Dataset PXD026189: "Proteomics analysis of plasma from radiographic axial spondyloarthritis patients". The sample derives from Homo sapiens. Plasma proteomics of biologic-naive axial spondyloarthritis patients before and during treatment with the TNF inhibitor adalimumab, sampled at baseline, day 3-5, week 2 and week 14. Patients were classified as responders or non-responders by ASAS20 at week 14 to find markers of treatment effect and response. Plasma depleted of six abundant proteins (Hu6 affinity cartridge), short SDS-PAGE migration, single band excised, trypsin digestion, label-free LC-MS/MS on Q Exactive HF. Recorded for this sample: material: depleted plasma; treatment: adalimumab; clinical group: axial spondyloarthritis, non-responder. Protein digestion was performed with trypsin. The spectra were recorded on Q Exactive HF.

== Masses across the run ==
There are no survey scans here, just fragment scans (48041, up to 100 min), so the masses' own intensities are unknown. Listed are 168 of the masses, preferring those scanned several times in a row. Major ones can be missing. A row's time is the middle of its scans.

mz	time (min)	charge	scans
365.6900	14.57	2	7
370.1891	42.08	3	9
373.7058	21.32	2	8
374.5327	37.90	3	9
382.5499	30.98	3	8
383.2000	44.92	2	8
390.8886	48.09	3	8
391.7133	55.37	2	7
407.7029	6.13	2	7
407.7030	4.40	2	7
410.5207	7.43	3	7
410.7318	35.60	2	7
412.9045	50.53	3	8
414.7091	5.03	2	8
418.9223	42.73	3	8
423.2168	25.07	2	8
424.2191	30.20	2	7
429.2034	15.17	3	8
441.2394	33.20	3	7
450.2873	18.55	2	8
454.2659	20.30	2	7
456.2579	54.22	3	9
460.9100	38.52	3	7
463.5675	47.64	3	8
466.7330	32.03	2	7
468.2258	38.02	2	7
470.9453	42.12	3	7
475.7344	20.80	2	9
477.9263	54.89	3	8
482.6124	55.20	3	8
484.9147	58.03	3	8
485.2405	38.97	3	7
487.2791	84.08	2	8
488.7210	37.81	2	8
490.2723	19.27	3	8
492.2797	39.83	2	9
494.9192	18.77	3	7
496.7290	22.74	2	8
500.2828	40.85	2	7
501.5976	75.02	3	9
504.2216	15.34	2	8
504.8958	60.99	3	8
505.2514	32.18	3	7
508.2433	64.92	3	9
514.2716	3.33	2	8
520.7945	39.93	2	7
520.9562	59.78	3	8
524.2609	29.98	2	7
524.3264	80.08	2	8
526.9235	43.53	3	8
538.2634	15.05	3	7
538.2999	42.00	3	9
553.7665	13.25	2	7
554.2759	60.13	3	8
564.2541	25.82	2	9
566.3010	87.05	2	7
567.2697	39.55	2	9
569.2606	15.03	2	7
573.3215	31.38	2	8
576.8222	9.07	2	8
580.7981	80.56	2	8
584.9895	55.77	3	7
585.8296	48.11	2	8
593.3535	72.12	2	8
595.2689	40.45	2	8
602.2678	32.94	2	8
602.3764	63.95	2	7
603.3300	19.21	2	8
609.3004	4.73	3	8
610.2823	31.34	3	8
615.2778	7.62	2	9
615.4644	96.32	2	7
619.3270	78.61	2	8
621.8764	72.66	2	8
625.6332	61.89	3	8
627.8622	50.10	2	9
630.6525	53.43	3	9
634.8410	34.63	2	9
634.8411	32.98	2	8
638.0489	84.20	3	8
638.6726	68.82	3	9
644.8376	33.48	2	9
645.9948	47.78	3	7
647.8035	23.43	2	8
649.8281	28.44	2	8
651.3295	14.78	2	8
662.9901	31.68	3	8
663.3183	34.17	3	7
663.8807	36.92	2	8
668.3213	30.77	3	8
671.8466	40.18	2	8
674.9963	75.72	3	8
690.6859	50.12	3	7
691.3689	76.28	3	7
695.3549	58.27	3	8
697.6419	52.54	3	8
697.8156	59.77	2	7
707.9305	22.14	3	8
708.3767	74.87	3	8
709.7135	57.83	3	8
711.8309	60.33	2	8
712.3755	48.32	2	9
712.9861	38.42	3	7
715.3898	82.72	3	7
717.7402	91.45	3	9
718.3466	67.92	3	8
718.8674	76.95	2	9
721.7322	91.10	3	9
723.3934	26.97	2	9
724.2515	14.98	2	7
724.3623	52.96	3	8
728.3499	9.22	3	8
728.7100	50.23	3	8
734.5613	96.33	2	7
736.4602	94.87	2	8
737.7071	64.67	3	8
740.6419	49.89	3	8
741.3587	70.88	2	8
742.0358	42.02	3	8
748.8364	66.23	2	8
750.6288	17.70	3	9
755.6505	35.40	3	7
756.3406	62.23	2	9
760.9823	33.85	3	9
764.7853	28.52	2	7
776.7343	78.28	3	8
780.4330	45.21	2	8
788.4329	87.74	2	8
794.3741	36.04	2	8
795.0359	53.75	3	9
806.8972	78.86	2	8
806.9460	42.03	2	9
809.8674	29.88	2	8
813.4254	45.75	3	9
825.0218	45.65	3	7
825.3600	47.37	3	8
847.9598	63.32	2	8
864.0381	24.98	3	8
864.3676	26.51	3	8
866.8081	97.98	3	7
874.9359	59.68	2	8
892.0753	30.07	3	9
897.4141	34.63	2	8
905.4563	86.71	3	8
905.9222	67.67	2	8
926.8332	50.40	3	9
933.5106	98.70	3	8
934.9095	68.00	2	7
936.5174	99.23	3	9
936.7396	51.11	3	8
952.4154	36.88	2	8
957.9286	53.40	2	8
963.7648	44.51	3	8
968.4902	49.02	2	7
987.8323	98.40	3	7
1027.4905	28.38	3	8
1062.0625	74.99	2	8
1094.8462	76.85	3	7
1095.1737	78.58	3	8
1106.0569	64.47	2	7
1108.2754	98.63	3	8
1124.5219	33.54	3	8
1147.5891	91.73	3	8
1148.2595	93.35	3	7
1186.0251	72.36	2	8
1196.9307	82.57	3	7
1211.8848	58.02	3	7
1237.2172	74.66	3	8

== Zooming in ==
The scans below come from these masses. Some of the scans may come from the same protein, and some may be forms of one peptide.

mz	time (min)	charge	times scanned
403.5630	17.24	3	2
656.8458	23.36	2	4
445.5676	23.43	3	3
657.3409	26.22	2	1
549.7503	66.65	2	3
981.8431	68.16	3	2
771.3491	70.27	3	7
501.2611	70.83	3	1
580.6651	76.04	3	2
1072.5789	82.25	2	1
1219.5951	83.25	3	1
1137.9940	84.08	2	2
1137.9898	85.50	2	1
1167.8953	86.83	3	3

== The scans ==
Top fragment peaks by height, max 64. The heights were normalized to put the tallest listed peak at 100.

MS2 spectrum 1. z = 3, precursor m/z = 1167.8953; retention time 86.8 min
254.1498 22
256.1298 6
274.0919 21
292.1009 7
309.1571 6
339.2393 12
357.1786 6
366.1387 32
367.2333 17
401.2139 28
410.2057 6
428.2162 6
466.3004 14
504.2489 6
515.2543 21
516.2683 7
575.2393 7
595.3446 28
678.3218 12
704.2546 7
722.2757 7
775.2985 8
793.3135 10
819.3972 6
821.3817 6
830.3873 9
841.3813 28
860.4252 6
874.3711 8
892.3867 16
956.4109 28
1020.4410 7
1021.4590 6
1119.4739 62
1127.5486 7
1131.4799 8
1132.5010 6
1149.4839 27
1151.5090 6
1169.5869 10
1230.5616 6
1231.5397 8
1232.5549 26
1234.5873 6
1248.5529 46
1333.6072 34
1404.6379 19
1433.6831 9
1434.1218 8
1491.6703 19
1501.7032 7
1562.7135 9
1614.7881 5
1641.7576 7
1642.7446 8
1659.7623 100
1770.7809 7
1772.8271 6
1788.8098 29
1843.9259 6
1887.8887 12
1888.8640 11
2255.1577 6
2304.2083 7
Peak labels:
  401.21 y3
  515.25 y4
  678.32 y5
  841.38 y6
  956.41 y7
  1119.47 y8
  1232.55 y9
  1333.61 y10
  1404.64 y11
  1491.67 y12
  1562.71 y13
  1659.76 y14
  830.39 y14(2+)
  1788.81 y15
  1887.89 y16
  1127.55 y20(2+)
  722.28 b6
  793.31 b7
  892.39 b8
  1020.44 b9
  1149.48 b10
  1248.55 b11
  1501.70 b14
  1614.79 b15
  1641.76 y14-18
  1642.74 y14-17
  821.38 y14-18(2+)
  1770.78 y15-18
  775.30 b7-18
  874.37 b8-18
  1131.48 b10-18
  1230.56 b11-18
  1231.54 b11-17
  254.15 int PVG
  256.13 int PAS
  357.18 int VQE
  367.23 int PVGL
  428.22 int EAVQ
  466.30 int PVGLV
  595.34 int PVGLVQ(+0.98)
Best hit: EC(+57.02)VGFEAVQEVPVGLVQ(+0.98)PASATLYDYYNPER [70%]; else EC(+57.02)VGFEAVQEVPVGLVQPASATLYDYYNPER isolated at M+1 [25%]

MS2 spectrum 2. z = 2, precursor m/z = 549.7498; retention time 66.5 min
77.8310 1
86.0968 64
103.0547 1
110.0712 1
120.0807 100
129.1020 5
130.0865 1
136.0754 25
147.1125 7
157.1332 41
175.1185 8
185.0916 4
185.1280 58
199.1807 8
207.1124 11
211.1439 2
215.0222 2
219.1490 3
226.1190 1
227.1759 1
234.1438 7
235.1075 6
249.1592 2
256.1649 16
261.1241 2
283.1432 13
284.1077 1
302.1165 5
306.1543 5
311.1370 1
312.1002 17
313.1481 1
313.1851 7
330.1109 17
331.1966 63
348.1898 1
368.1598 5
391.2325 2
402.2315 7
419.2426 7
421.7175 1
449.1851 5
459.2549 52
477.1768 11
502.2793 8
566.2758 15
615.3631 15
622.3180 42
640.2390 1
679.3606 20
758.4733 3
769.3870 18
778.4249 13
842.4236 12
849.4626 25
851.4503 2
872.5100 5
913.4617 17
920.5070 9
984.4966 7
Peak labels:
  147.11 y1
  234.14 y2
  331.20 y3
  402.23 y4
  459.25 y5
  622.32 y6
  769.39 y7
  330.11 b3
  477.18 b4
  640.24 b5
  129.10 y1-18
  130.09 y1-17
  313.19 y3-18
  312.10 b3-18
  302.12 a3
  449.19 a4
  185.09 int PS
  226.12 int GAP
  283.14 int FY-28
  311.14 int FY
  313.15 int GAPS
  368.16 int FYG
  120.08 imm F
  136.08 imm Y
Best hit: C(+39.99)SVFYGAPSK [70%]; else something unlisted [30%]

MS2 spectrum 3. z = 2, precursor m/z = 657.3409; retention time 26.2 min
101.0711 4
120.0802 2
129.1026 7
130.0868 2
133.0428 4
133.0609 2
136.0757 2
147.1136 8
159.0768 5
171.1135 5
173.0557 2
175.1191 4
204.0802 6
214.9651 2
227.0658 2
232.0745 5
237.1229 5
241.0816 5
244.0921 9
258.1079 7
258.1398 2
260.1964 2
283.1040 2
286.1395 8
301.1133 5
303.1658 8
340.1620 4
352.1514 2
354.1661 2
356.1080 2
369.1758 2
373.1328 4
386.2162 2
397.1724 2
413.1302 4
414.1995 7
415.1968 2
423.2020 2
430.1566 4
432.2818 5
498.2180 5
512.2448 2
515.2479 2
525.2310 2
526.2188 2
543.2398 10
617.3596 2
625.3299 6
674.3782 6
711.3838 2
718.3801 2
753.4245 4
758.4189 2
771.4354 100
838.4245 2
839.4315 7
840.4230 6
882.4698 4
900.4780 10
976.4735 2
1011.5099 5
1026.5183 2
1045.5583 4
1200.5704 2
Peak labels:
  147.11 y1
  260.20 y2
  432.28 y4
  617.36 y6
  674.38 y7
  771.44 y8
  386.22 y8(2+)
  900.48 y9
  1200.57 y12
  171.11 b2
  286.14 b3
  414.20 b4
  543.24 b5
  129.10 y1-18
  130.09 y1-17
  753.42 y8-18
  882.47 y9-18
  1011.51 y10-17
  397.17 b4-17
  525.23 b5-18
  526.22 b5-17
  258.14 a3
  515.25 a5
  173.06 int GN(+0.98)
  244.09 int N(+0.98)Q
  258.11 int QE
  301.11 int GN(+0.98)Q
  340.16 int PGGQ
  373.13 int N(+0.98)QE
  430.16 int GN(+0.98)QE
  512.24 int PGGQTA
  101.07 imm Q
Best hit: LGN(+0.98)QEPGGQTALK [98%]

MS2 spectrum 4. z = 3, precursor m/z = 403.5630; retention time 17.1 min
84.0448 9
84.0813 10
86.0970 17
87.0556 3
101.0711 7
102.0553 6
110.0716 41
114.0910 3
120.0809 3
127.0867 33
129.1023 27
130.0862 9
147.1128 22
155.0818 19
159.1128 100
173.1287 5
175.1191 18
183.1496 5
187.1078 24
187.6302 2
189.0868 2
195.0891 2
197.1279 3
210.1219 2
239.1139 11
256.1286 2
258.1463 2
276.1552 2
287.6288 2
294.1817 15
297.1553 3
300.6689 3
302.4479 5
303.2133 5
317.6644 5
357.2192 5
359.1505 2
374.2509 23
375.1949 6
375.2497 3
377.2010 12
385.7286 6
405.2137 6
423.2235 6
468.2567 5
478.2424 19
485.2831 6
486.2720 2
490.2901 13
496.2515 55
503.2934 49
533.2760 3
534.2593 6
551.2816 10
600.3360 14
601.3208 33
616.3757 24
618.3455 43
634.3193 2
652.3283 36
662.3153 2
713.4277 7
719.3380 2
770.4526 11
Peak labels:
  175.12 y1
  303.21 y2
  374.25 y3
  187.63 y3(2+)
  503.29 y4
  616.38 y5
  713.43 y6
  357.22 y6(2+)
  770.45 y7
  385.73 y7(2+)
  239.11 b2
  496.25 b5
  297.16 b6(2+)
  485.28 y4-18
  486.27 y4-17
  478.24 b5-18
  468.26 a5
  258.15 int SLG
  84.04 imm E-18
  84.08 imm K-17
  86.10 imm L/I
  102.06 imm E
  110.07 imm H
Best hit: HTSLGPLEAKR [99%]

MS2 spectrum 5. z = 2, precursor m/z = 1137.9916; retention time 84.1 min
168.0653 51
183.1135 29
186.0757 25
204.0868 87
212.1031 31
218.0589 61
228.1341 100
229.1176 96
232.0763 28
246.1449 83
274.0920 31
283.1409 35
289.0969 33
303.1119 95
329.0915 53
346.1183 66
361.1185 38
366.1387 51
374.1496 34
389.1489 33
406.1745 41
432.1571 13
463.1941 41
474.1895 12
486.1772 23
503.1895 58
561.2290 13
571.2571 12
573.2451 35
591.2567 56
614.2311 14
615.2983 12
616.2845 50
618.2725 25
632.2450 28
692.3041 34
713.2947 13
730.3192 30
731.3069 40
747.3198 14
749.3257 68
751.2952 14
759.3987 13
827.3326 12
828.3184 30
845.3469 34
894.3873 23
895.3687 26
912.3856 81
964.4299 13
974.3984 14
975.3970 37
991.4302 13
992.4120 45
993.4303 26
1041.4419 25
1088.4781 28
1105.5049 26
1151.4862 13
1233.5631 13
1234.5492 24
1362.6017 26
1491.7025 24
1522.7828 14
Peak labels:
  246.14 y2
  406.17 y3
  463.19 y4
  591.26 y5
  692.30 y6
  749.33 y7
  912.39 y8
  1041.44 y9
  303.11 b3
  374.15 b4
  503.19 b5
  616.28 b6
  730.32 b7
  845.35 b8
  992.41 b9
  1105.50 b10
  1233.56 b11
  1362.60 b12
  228.13 y2-18
  229.12 y2-17
  389.15 y3-17
  731.31 y7-18
  894.39 y8-18
  895.37 y8-17
  1151.49 y10-18
  713.29 b7-17
  827.33 b8-18
  828.32 b8-17
  974.40 b9-18
  975.40 b9-17
  1088.48 b10-17
  218.06 int GC(+57.02)
  232.08 int AC(+57.02)
  289.10 int C(+57.02)Q
  346.12 int QGC(+57.02)
  361.12 int C(+57.02)AQ(+0.98)
  432.16 int AC(+57.02)AQ(+0.98)
Best hit: AAC(+57.02)AQ(+0.98)LNDFLQEYGTQGC(+57.02)QV isolated at M+1 [90%]

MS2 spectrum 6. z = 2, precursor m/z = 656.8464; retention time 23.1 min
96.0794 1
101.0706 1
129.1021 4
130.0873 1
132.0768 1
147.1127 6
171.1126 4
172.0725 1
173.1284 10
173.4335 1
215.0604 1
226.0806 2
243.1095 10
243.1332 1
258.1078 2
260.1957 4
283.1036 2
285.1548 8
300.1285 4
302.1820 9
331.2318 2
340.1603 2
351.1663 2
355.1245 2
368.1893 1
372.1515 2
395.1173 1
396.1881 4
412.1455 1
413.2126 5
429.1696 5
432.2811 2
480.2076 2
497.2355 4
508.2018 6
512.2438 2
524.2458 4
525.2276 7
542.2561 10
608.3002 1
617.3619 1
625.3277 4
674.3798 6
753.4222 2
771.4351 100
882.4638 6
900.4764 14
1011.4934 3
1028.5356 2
Against scan 3, this peptide measures about 0.99 Da lighter. The peaks in common include scan 3's b2, y1, y2, y4, y6, y7, y8 and y9. Shifted by that mass: scan 3's b3 to 285.15, b4 to 413.21, b5 to 542.26.
Peak labels:
  147.11 y1
  260.20 y2
  331.23 y3
  432.28 y4
  617.36 y6
  674.38 y7
  771.44 y8
  900.48 y9
  1028.54 y10
  171.11 b2
  285.15 b3
  413.21 b4
  542.26 b5
  129.10 y1-18
  130.09 y1-17
  753.42 y8-18
  882.46 y9-18
  396.19 b4-17
  524.25 b5-18
  525.23 b5-17
  172.07 int GN
  243.11 int NQ
  258.11 int QE
  300.13 int GNQ
  340.16 int PGGQ
  372.15 int NQE
  429.17 int GNQE
  512.24 int PGGQTA
  101.07 imm Q
Best hit: LGNQEPGGQTALK [99%]

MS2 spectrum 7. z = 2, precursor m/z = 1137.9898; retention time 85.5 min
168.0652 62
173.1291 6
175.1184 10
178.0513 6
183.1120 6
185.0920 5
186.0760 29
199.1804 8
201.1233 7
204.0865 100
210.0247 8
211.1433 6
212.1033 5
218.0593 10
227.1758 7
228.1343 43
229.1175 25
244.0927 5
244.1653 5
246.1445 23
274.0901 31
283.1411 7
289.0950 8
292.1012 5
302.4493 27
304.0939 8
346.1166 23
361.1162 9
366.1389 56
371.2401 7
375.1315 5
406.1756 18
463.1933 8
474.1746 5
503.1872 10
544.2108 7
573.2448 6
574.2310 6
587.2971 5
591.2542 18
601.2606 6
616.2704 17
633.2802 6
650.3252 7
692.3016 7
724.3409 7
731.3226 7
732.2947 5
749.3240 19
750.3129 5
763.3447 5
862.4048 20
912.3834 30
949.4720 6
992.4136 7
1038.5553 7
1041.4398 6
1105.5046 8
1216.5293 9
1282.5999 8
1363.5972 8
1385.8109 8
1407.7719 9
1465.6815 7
Peak labels:
  246.14 y2
  406.18 y3
  463.19 y4
  591.25 y5
  692.30 y6
  749.32 y7
  912.38 y8
  1041.44 y9
  503.19 b5
  616.27 b6
  992.41 b9
  1105.50 b10
  1363.60 b12
  228.13 y2-18
  229.12 y2-17
  574.23 y5-17
  731.32 y7-18
  732.29 y7-17
  1216.53 b11-18
  346.12 int QGC(+57.02)
  361.12 int C(+57.02)AQ(+0.98)
  474.17 int QGC(+57.02)Q
Best hit: AAC(+57.02)AQ(+0.98)LNDFLQ(+0.98)EYGTQGC(+57.02)QV [15%]; else AAC(+57.02)AQ(+0.98)LNDFLQEYGTQGC(+57.02)QV isolated at M+1 [10%]; else something unlisted [75%]

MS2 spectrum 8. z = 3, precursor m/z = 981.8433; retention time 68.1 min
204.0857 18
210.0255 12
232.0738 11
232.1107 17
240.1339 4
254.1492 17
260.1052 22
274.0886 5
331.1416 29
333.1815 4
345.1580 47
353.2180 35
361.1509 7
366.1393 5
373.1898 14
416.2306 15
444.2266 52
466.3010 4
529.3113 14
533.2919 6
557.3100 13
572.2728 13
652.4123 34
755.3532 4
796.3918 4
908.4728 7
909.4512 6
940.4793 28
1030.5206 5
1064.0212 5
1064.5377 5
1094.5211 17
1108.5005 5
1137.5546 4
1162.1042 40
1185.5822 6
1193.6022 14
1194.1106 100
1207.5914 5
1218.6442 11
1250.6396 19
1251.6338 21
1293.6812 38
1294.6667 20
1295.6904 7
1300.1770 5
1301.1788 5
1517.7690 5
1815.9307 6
Peak labels:
  333.18 y3
  533.29 y5
  940.48 y8
  1293.68 y11
  1517.77 y13
  1815.93 y16
  908.47 y16(2+)
  1194.11 y21(2+)
  1250.64 y22(2+)
  1300.18 y23(2+)
  345.16 b3
  444.23 b4
  557.31 b5
  1185.58 b11
  1162.10 y21-64(2+)
  1218.64 y22-64(2+)
  416.23 a4
  529.31 a5
  232.07 int AC(+57.02)
  232.11 int C(+57.02)V-28
  260.11 int C(+57.02)V
  331.14 int AC(+57.02)V
  373.19 int C(+57.02)VL
  572.27 int PVLM(+15.99)D
Best hit: IAC(+57.02)VLPVLM(+15.99)DGIQSHPQKPFYTVGEK [90%]

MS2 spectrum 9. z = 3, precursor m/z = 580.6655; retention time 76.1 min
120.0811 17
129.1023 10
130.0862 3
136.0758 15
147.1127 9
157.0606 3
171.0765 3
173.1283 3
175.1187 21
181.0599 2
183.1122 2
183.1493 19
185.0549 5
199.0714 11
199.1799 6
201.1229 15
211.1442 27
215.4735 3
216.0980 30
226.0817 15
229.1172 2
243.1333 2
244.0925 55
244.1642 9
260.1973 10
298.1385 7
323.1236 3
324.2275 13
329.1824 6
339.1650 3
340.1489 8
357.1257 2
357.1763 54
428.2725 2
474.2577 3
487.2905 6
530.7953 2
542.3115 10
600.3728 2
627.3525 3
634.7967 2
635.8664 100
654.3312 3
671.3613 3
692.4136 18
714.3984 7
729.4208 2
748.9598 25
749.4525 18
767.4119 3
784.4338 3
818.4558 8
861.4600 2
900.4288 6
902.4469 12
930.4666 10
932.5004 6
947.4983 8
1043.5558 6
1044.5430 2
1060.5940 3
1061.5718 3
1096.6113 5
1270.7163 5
Peak labels:
  175.12 y1
  428.27 y3
  542.31 y4
  671.36 y5
  784.43 y6
  947.50 y7
  474.26 y7(2+)
  1060.59 y8
  530.80 y8(2+)
  1270.72 y10
  635.87 y10(2+)
  692.41 y11(2+)
  748.96 y12(2+)
  244.09 b2
  357.18 b3
  654.33 y5-17
  767.41 y6-17
  930.47 y7-17
  1043.56 y8-17
  627.35 y10-17(2+)
  226.08 b2-18
  339.17 b3-18
  340.15 b3-17
  216.10 a2
  329.18 a3
  183.15 int IP-28
  211.14 int IP
  243.13 int EL
  324.23 int LIP
  487.29 int PLIY
  600.37 int PLIYL
  729.42 int PLIYLE
  136.08 imm Y
Best hit: NELIPLIYLENPRR [99%]

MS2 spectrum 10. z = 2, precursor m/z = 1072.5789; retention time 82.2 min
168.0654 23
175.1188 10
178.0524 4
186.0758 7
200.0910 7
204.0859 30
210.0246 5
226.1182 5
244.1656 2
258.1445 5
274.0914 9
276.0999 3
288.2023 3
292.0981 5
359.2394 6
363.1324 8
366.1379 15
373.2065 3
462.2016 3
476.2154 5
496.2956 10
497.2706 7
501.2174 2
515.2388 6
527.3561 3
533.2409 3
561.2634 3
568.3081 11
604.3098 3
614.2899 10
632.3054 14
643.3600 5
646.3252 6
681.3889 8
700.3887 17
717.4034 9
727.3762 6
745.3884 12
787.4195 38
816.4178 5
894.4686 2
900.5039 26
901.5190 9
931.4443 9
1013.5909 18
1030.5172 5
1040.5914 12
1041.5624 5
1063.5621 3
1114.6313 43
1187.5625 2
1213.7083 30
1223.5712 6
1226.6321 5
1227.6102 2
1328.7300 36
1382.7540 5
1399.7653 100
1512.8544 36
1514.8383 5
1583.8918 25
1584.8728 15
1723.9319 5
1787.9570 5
Peak labels:
  175.12 y1
  288.20 y2
  359.24 y3
  496.30 y4
  643.36 y5
  700.39 y6
  787.42 y7
  900.50 y8
  1013.59 y9
  1114.63 y10
  1213.71 y11
  1328.73 y12
  1399.77 y13
  1512.85 y14
  1583.89 y15
  1787.96 y17
  894.47 y17(2+)
  561.26 b6
  632.31 b7
  745.39 b8
  816.42 b9
  931.44 b10
  1030.52 b11
  1382.75 y13-17
  497.27 b6-64
  568.31 b7-64
  614.29 b7-18
  681.39 b8-64
  727.38 b8-18
  1226.63 b13-18
  604.31 a7
  1063.56 parent-18(2+)
  258.14 int GLS
  276.10 int GM(+15.99)A
  292.10 int SGM(+15.99)
  363.13 int SGM(+15.99)A
Best hit: VGLSGM(+15.99)AIADVTLLSGFHALR [98%]

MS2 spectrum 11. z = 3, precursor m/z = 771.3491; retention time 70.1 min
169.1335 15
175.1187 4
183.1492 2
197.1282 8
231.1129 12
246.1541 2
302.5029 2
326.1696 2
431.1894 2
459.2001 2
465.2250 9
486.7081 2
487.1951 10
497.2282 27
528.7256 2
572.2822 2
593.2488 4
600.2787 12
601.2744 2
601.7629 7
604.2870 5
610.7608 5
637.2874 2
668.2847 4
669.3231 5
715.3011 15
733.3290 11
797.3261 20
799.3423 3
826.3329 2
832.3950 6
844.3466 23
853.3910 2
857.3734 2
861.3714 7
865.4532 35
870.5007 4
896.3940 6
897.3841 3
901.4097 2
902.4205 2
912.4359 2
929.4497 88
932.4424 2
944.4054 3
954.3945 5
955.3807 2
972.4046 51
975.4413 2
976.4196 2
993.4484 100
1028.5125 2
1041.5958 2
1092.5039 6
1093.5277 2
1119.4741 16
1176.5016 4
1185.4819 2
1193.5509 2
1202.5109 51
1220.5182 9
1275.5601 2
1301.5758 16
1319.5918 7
Peak labels:
  175.12 y1
  246.15 y2
  668.28 y5
  797.33 y6
  896.39 y7
  993.45 y8
  497.23 y8(2+)
  1092.50 y9
  1193.55 y10
  487.20 b4
  600.28 b5
  715.30 b6
  844.35 b7
  972.40 b8
  486.71 b8(2+)
  1119.47 b9
  1220.52 b10
  610.76 b10(2+)
  1319.59 b11
  604.29 y5-64
  733.33 y6-64
  832.40 y7-64
  929.45 y8-64
  975.44 y8-18
  976.42 y8-17
  465.23 y8-64(2+)
  1028.51 y9-64
  826.33 b7-18
  954.39 b8-18
  955.38 b8-17
  1202.51 b10-18
  601.76 b10-18(2+)
  1301.58 b11-18
  459.20 a4
  572.28 a5
  944.41 a8
  169.13 int VP-28
  197.13 int VP
  326.17 int PVE
Best hit: DSFHLDEQFTVPVEM(+15.99)M(+15.99)QAR [99%]

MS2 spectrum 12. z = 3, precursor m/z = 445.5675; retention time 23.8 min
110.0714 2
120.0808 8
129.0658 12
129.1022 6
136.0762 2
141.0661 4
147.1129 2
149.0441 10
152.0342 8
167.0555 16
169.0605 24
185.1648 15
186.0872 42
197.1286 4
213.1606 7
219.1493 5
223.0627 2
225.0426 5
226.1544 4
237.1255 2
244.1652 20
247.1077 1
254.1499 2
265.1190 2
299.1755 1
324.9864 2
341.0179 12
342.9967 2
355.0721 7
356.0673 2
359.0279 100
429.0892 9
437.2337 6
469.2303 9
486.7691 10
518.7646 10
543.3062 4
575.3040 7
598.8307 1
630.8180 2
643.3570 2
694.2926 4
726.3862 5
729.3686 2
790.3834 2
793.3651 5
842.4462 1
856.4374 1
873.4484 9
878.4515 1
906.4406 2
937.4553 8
Peak labels:
  147.11 y1
  244.17 y2
  643.36 y5
  790.38 y6
  937.46 y7
  469.23 y7(2+)
  518.76 y8(2+)
  575.30 y9(2+)
  186.09 b2
  299.18 b3
  129.10 y1-18
  226.15 y2-18
  726.39 y6-64
  437.23 y7-64(2+)
  486.77 y8-64(2+)
  543.31 y9-64(2+)
  630.82 y10-17(2+)
  169.06 b2-17
  120.08 imm F
Best hit: GQIVFM(+15.99)NREPK [99%]

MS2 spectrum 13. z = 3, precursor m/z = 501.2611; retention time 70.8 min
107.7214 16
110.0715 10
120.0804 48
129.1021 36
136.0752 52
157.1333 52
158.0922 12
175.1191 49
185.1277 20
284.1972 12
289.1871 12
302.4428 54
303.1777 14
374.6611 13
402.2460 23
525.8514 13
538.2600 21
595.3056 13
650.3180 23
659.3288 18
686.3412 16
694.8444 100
Peak labels:
  175.12 y1
  303.18 y2
  538.26 y10(2+)
  659.33 y12(2+)
  694.84 y13(2+)
  185.13 b2
  158.09 y1-17
  650.32 y12-18(2+)
  686.34 y13-17(2+)
  157.13 a2
Best hit: LAELPADALGPLQR plus a calcium ion in place of two protons (+37.947 Da), site not determined [40%]; else something unlisted [60%]

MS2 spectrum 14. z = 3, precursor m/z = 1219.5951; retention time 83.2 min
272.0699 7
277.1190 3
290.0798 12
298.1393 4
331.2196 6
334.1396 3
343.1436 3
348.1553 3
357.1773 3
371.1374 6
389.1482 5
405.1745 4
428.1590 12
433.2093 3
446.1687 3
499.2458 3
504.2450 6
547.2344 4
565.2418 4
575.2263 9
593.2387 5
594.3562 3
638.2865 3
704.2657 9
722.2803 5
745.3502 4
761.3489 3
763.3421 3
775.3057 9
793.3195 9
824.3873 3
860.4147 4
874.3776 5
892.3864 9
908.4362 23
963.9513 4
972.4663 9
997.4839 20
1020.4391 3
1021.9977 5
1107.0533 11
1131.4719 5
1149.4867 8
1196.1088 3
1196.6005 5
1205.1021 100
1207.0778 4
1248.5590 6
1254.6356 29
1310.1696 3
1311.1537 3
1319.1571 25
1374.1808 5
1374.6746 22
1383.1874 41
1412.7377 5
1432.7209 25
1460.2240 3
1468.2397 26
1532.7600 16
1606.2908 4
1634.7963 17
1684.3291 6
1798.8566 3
Peak labels:
  331.22 y2
  997.48 y7
  499.25 y7(2+)
  638.29 y9(2+)
  745.35 y11(2+)
  824.39 y13(2+)
  908.44 y15(2+)
  972.47 y16(2+)
  1022.00 y17(2+)
  1107.05 y19(2+)
  1205.10 y21(2+)
  1254.64 y22(2+)
  1319.16 y23(2+)
  1383.19 y24(2+)
  1432.72 y25(2+)
  1468.24 y26(2+)
  1532.76 y27(2+)
  1606.29 y28(2+)
  1634.80 y29(2+)
  1684.33 y30(2+)
  290.08 b2
  389.15 b3
  446.17 b4
  593.24 b5
  722.28 b6
  793.32 b7
  892.39 b8
  1020.44 b9
  1149.49 b10
  1248.56 b11
  1798.86 y15-17
  963.95 y16-17(2+)
  1196.11 y21-18(2+)
  1196.60 y21-17(2+)
  1310.17 y23-18(2+)
  1374.18 y24-18(2+)
  1374.67 y24-17(2+)
  272.07 b2-18
  371.14 b3-18
  428.16 b4-18
  575.23 b5-18
  704.27 b6-18
  775.31 b7-18
  874.38 b8-18
  1131.47 b10-18
  565.24 a5
  277.12 int FE
  334.14 int GFE
  348.16 int FEA
  357.18 int VQE
  405.17 int GFEA
  433.21 int VGFE
  594.36 int PVGLVQ
Best hit: EC(+57.02)VGFEAVQEVPVGLVQPASATLYDYYNPERR [99%]

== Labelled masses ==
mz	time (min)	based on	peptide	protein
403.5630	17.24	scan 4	HTSLGPLEAKR	C8A
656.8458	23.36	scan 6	LGNQEPGGQTALK	SERPINF2
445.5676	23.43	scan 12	GQIVFM(+15.99)NREPK	C4A (or a close relative)
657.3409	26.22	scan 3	LGN(+0.98)QEPGGQTALK	SERPINF2
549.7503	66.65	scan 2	C(+39.99)SVFYGAPSK (uncertain)	C4A (or a close relative), if the peptide is right
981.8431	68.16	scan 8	IAC(+57.02)VLPVLM(+15.99)DGIQSHPQKPFYTVGEK	C7
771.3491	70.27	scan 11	DSFHLDEQFTVPVEM(+15.99)M(+15.99)QAR	SERPINF2
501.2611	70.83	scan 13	LAELPADALGPLQR, carrying a calcium ion in place of two protons (+37.947 Da) at an undetermined site (only a guess)	IGFALS, if the peptide is right
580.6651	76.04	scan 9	NELIPLIYLENPRR	PZP
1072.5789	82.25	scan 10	VGLSGM(+15.99)AIADVTLLSGFHALR	C4A (or a close relative)
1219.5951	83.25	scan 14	EC(+57.02)VGFEAVQEVPVGLVQPASATLYDYYNPERR	C4A (or a close relative)
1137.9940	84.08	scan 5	AAC(+57.02)AQ(+0.98)LNDFLQEYGTQGC(+57.02)QV isolated at M+1	C4A (or a close relative)
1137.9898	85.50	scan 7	AAC(+57.02)AQ(+0.98)LNDFLQ(+0.98)EYGTQGC(+57.02)QV (only a guess)	C4A (or a close relative), if the peptide is right
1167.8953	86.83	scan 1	EC(+57.02)VGFEAVQEVPVGLVQ(+0.98)PASATLYDYYNPER (uncertain)	C4A (or a close relative)

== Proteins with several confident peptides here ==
- Scans 1, 5, 10, 12 and 14: 5 peptides of Complement C4-A (C4A, P0C0L4). These scans cover residues 513-523, 1478-1498, 1534-1565 and 1725-1744 of its 1744 residues. Each could also come from a close relative. Scans 2 and 7 may belong here too.
- Scans 3, 6 and 11: 2 peptides of Alpha-2-antiplasmin (SERPINF2, P08697). These scans cover residues 52-64 and 253-271 of its 491 residues.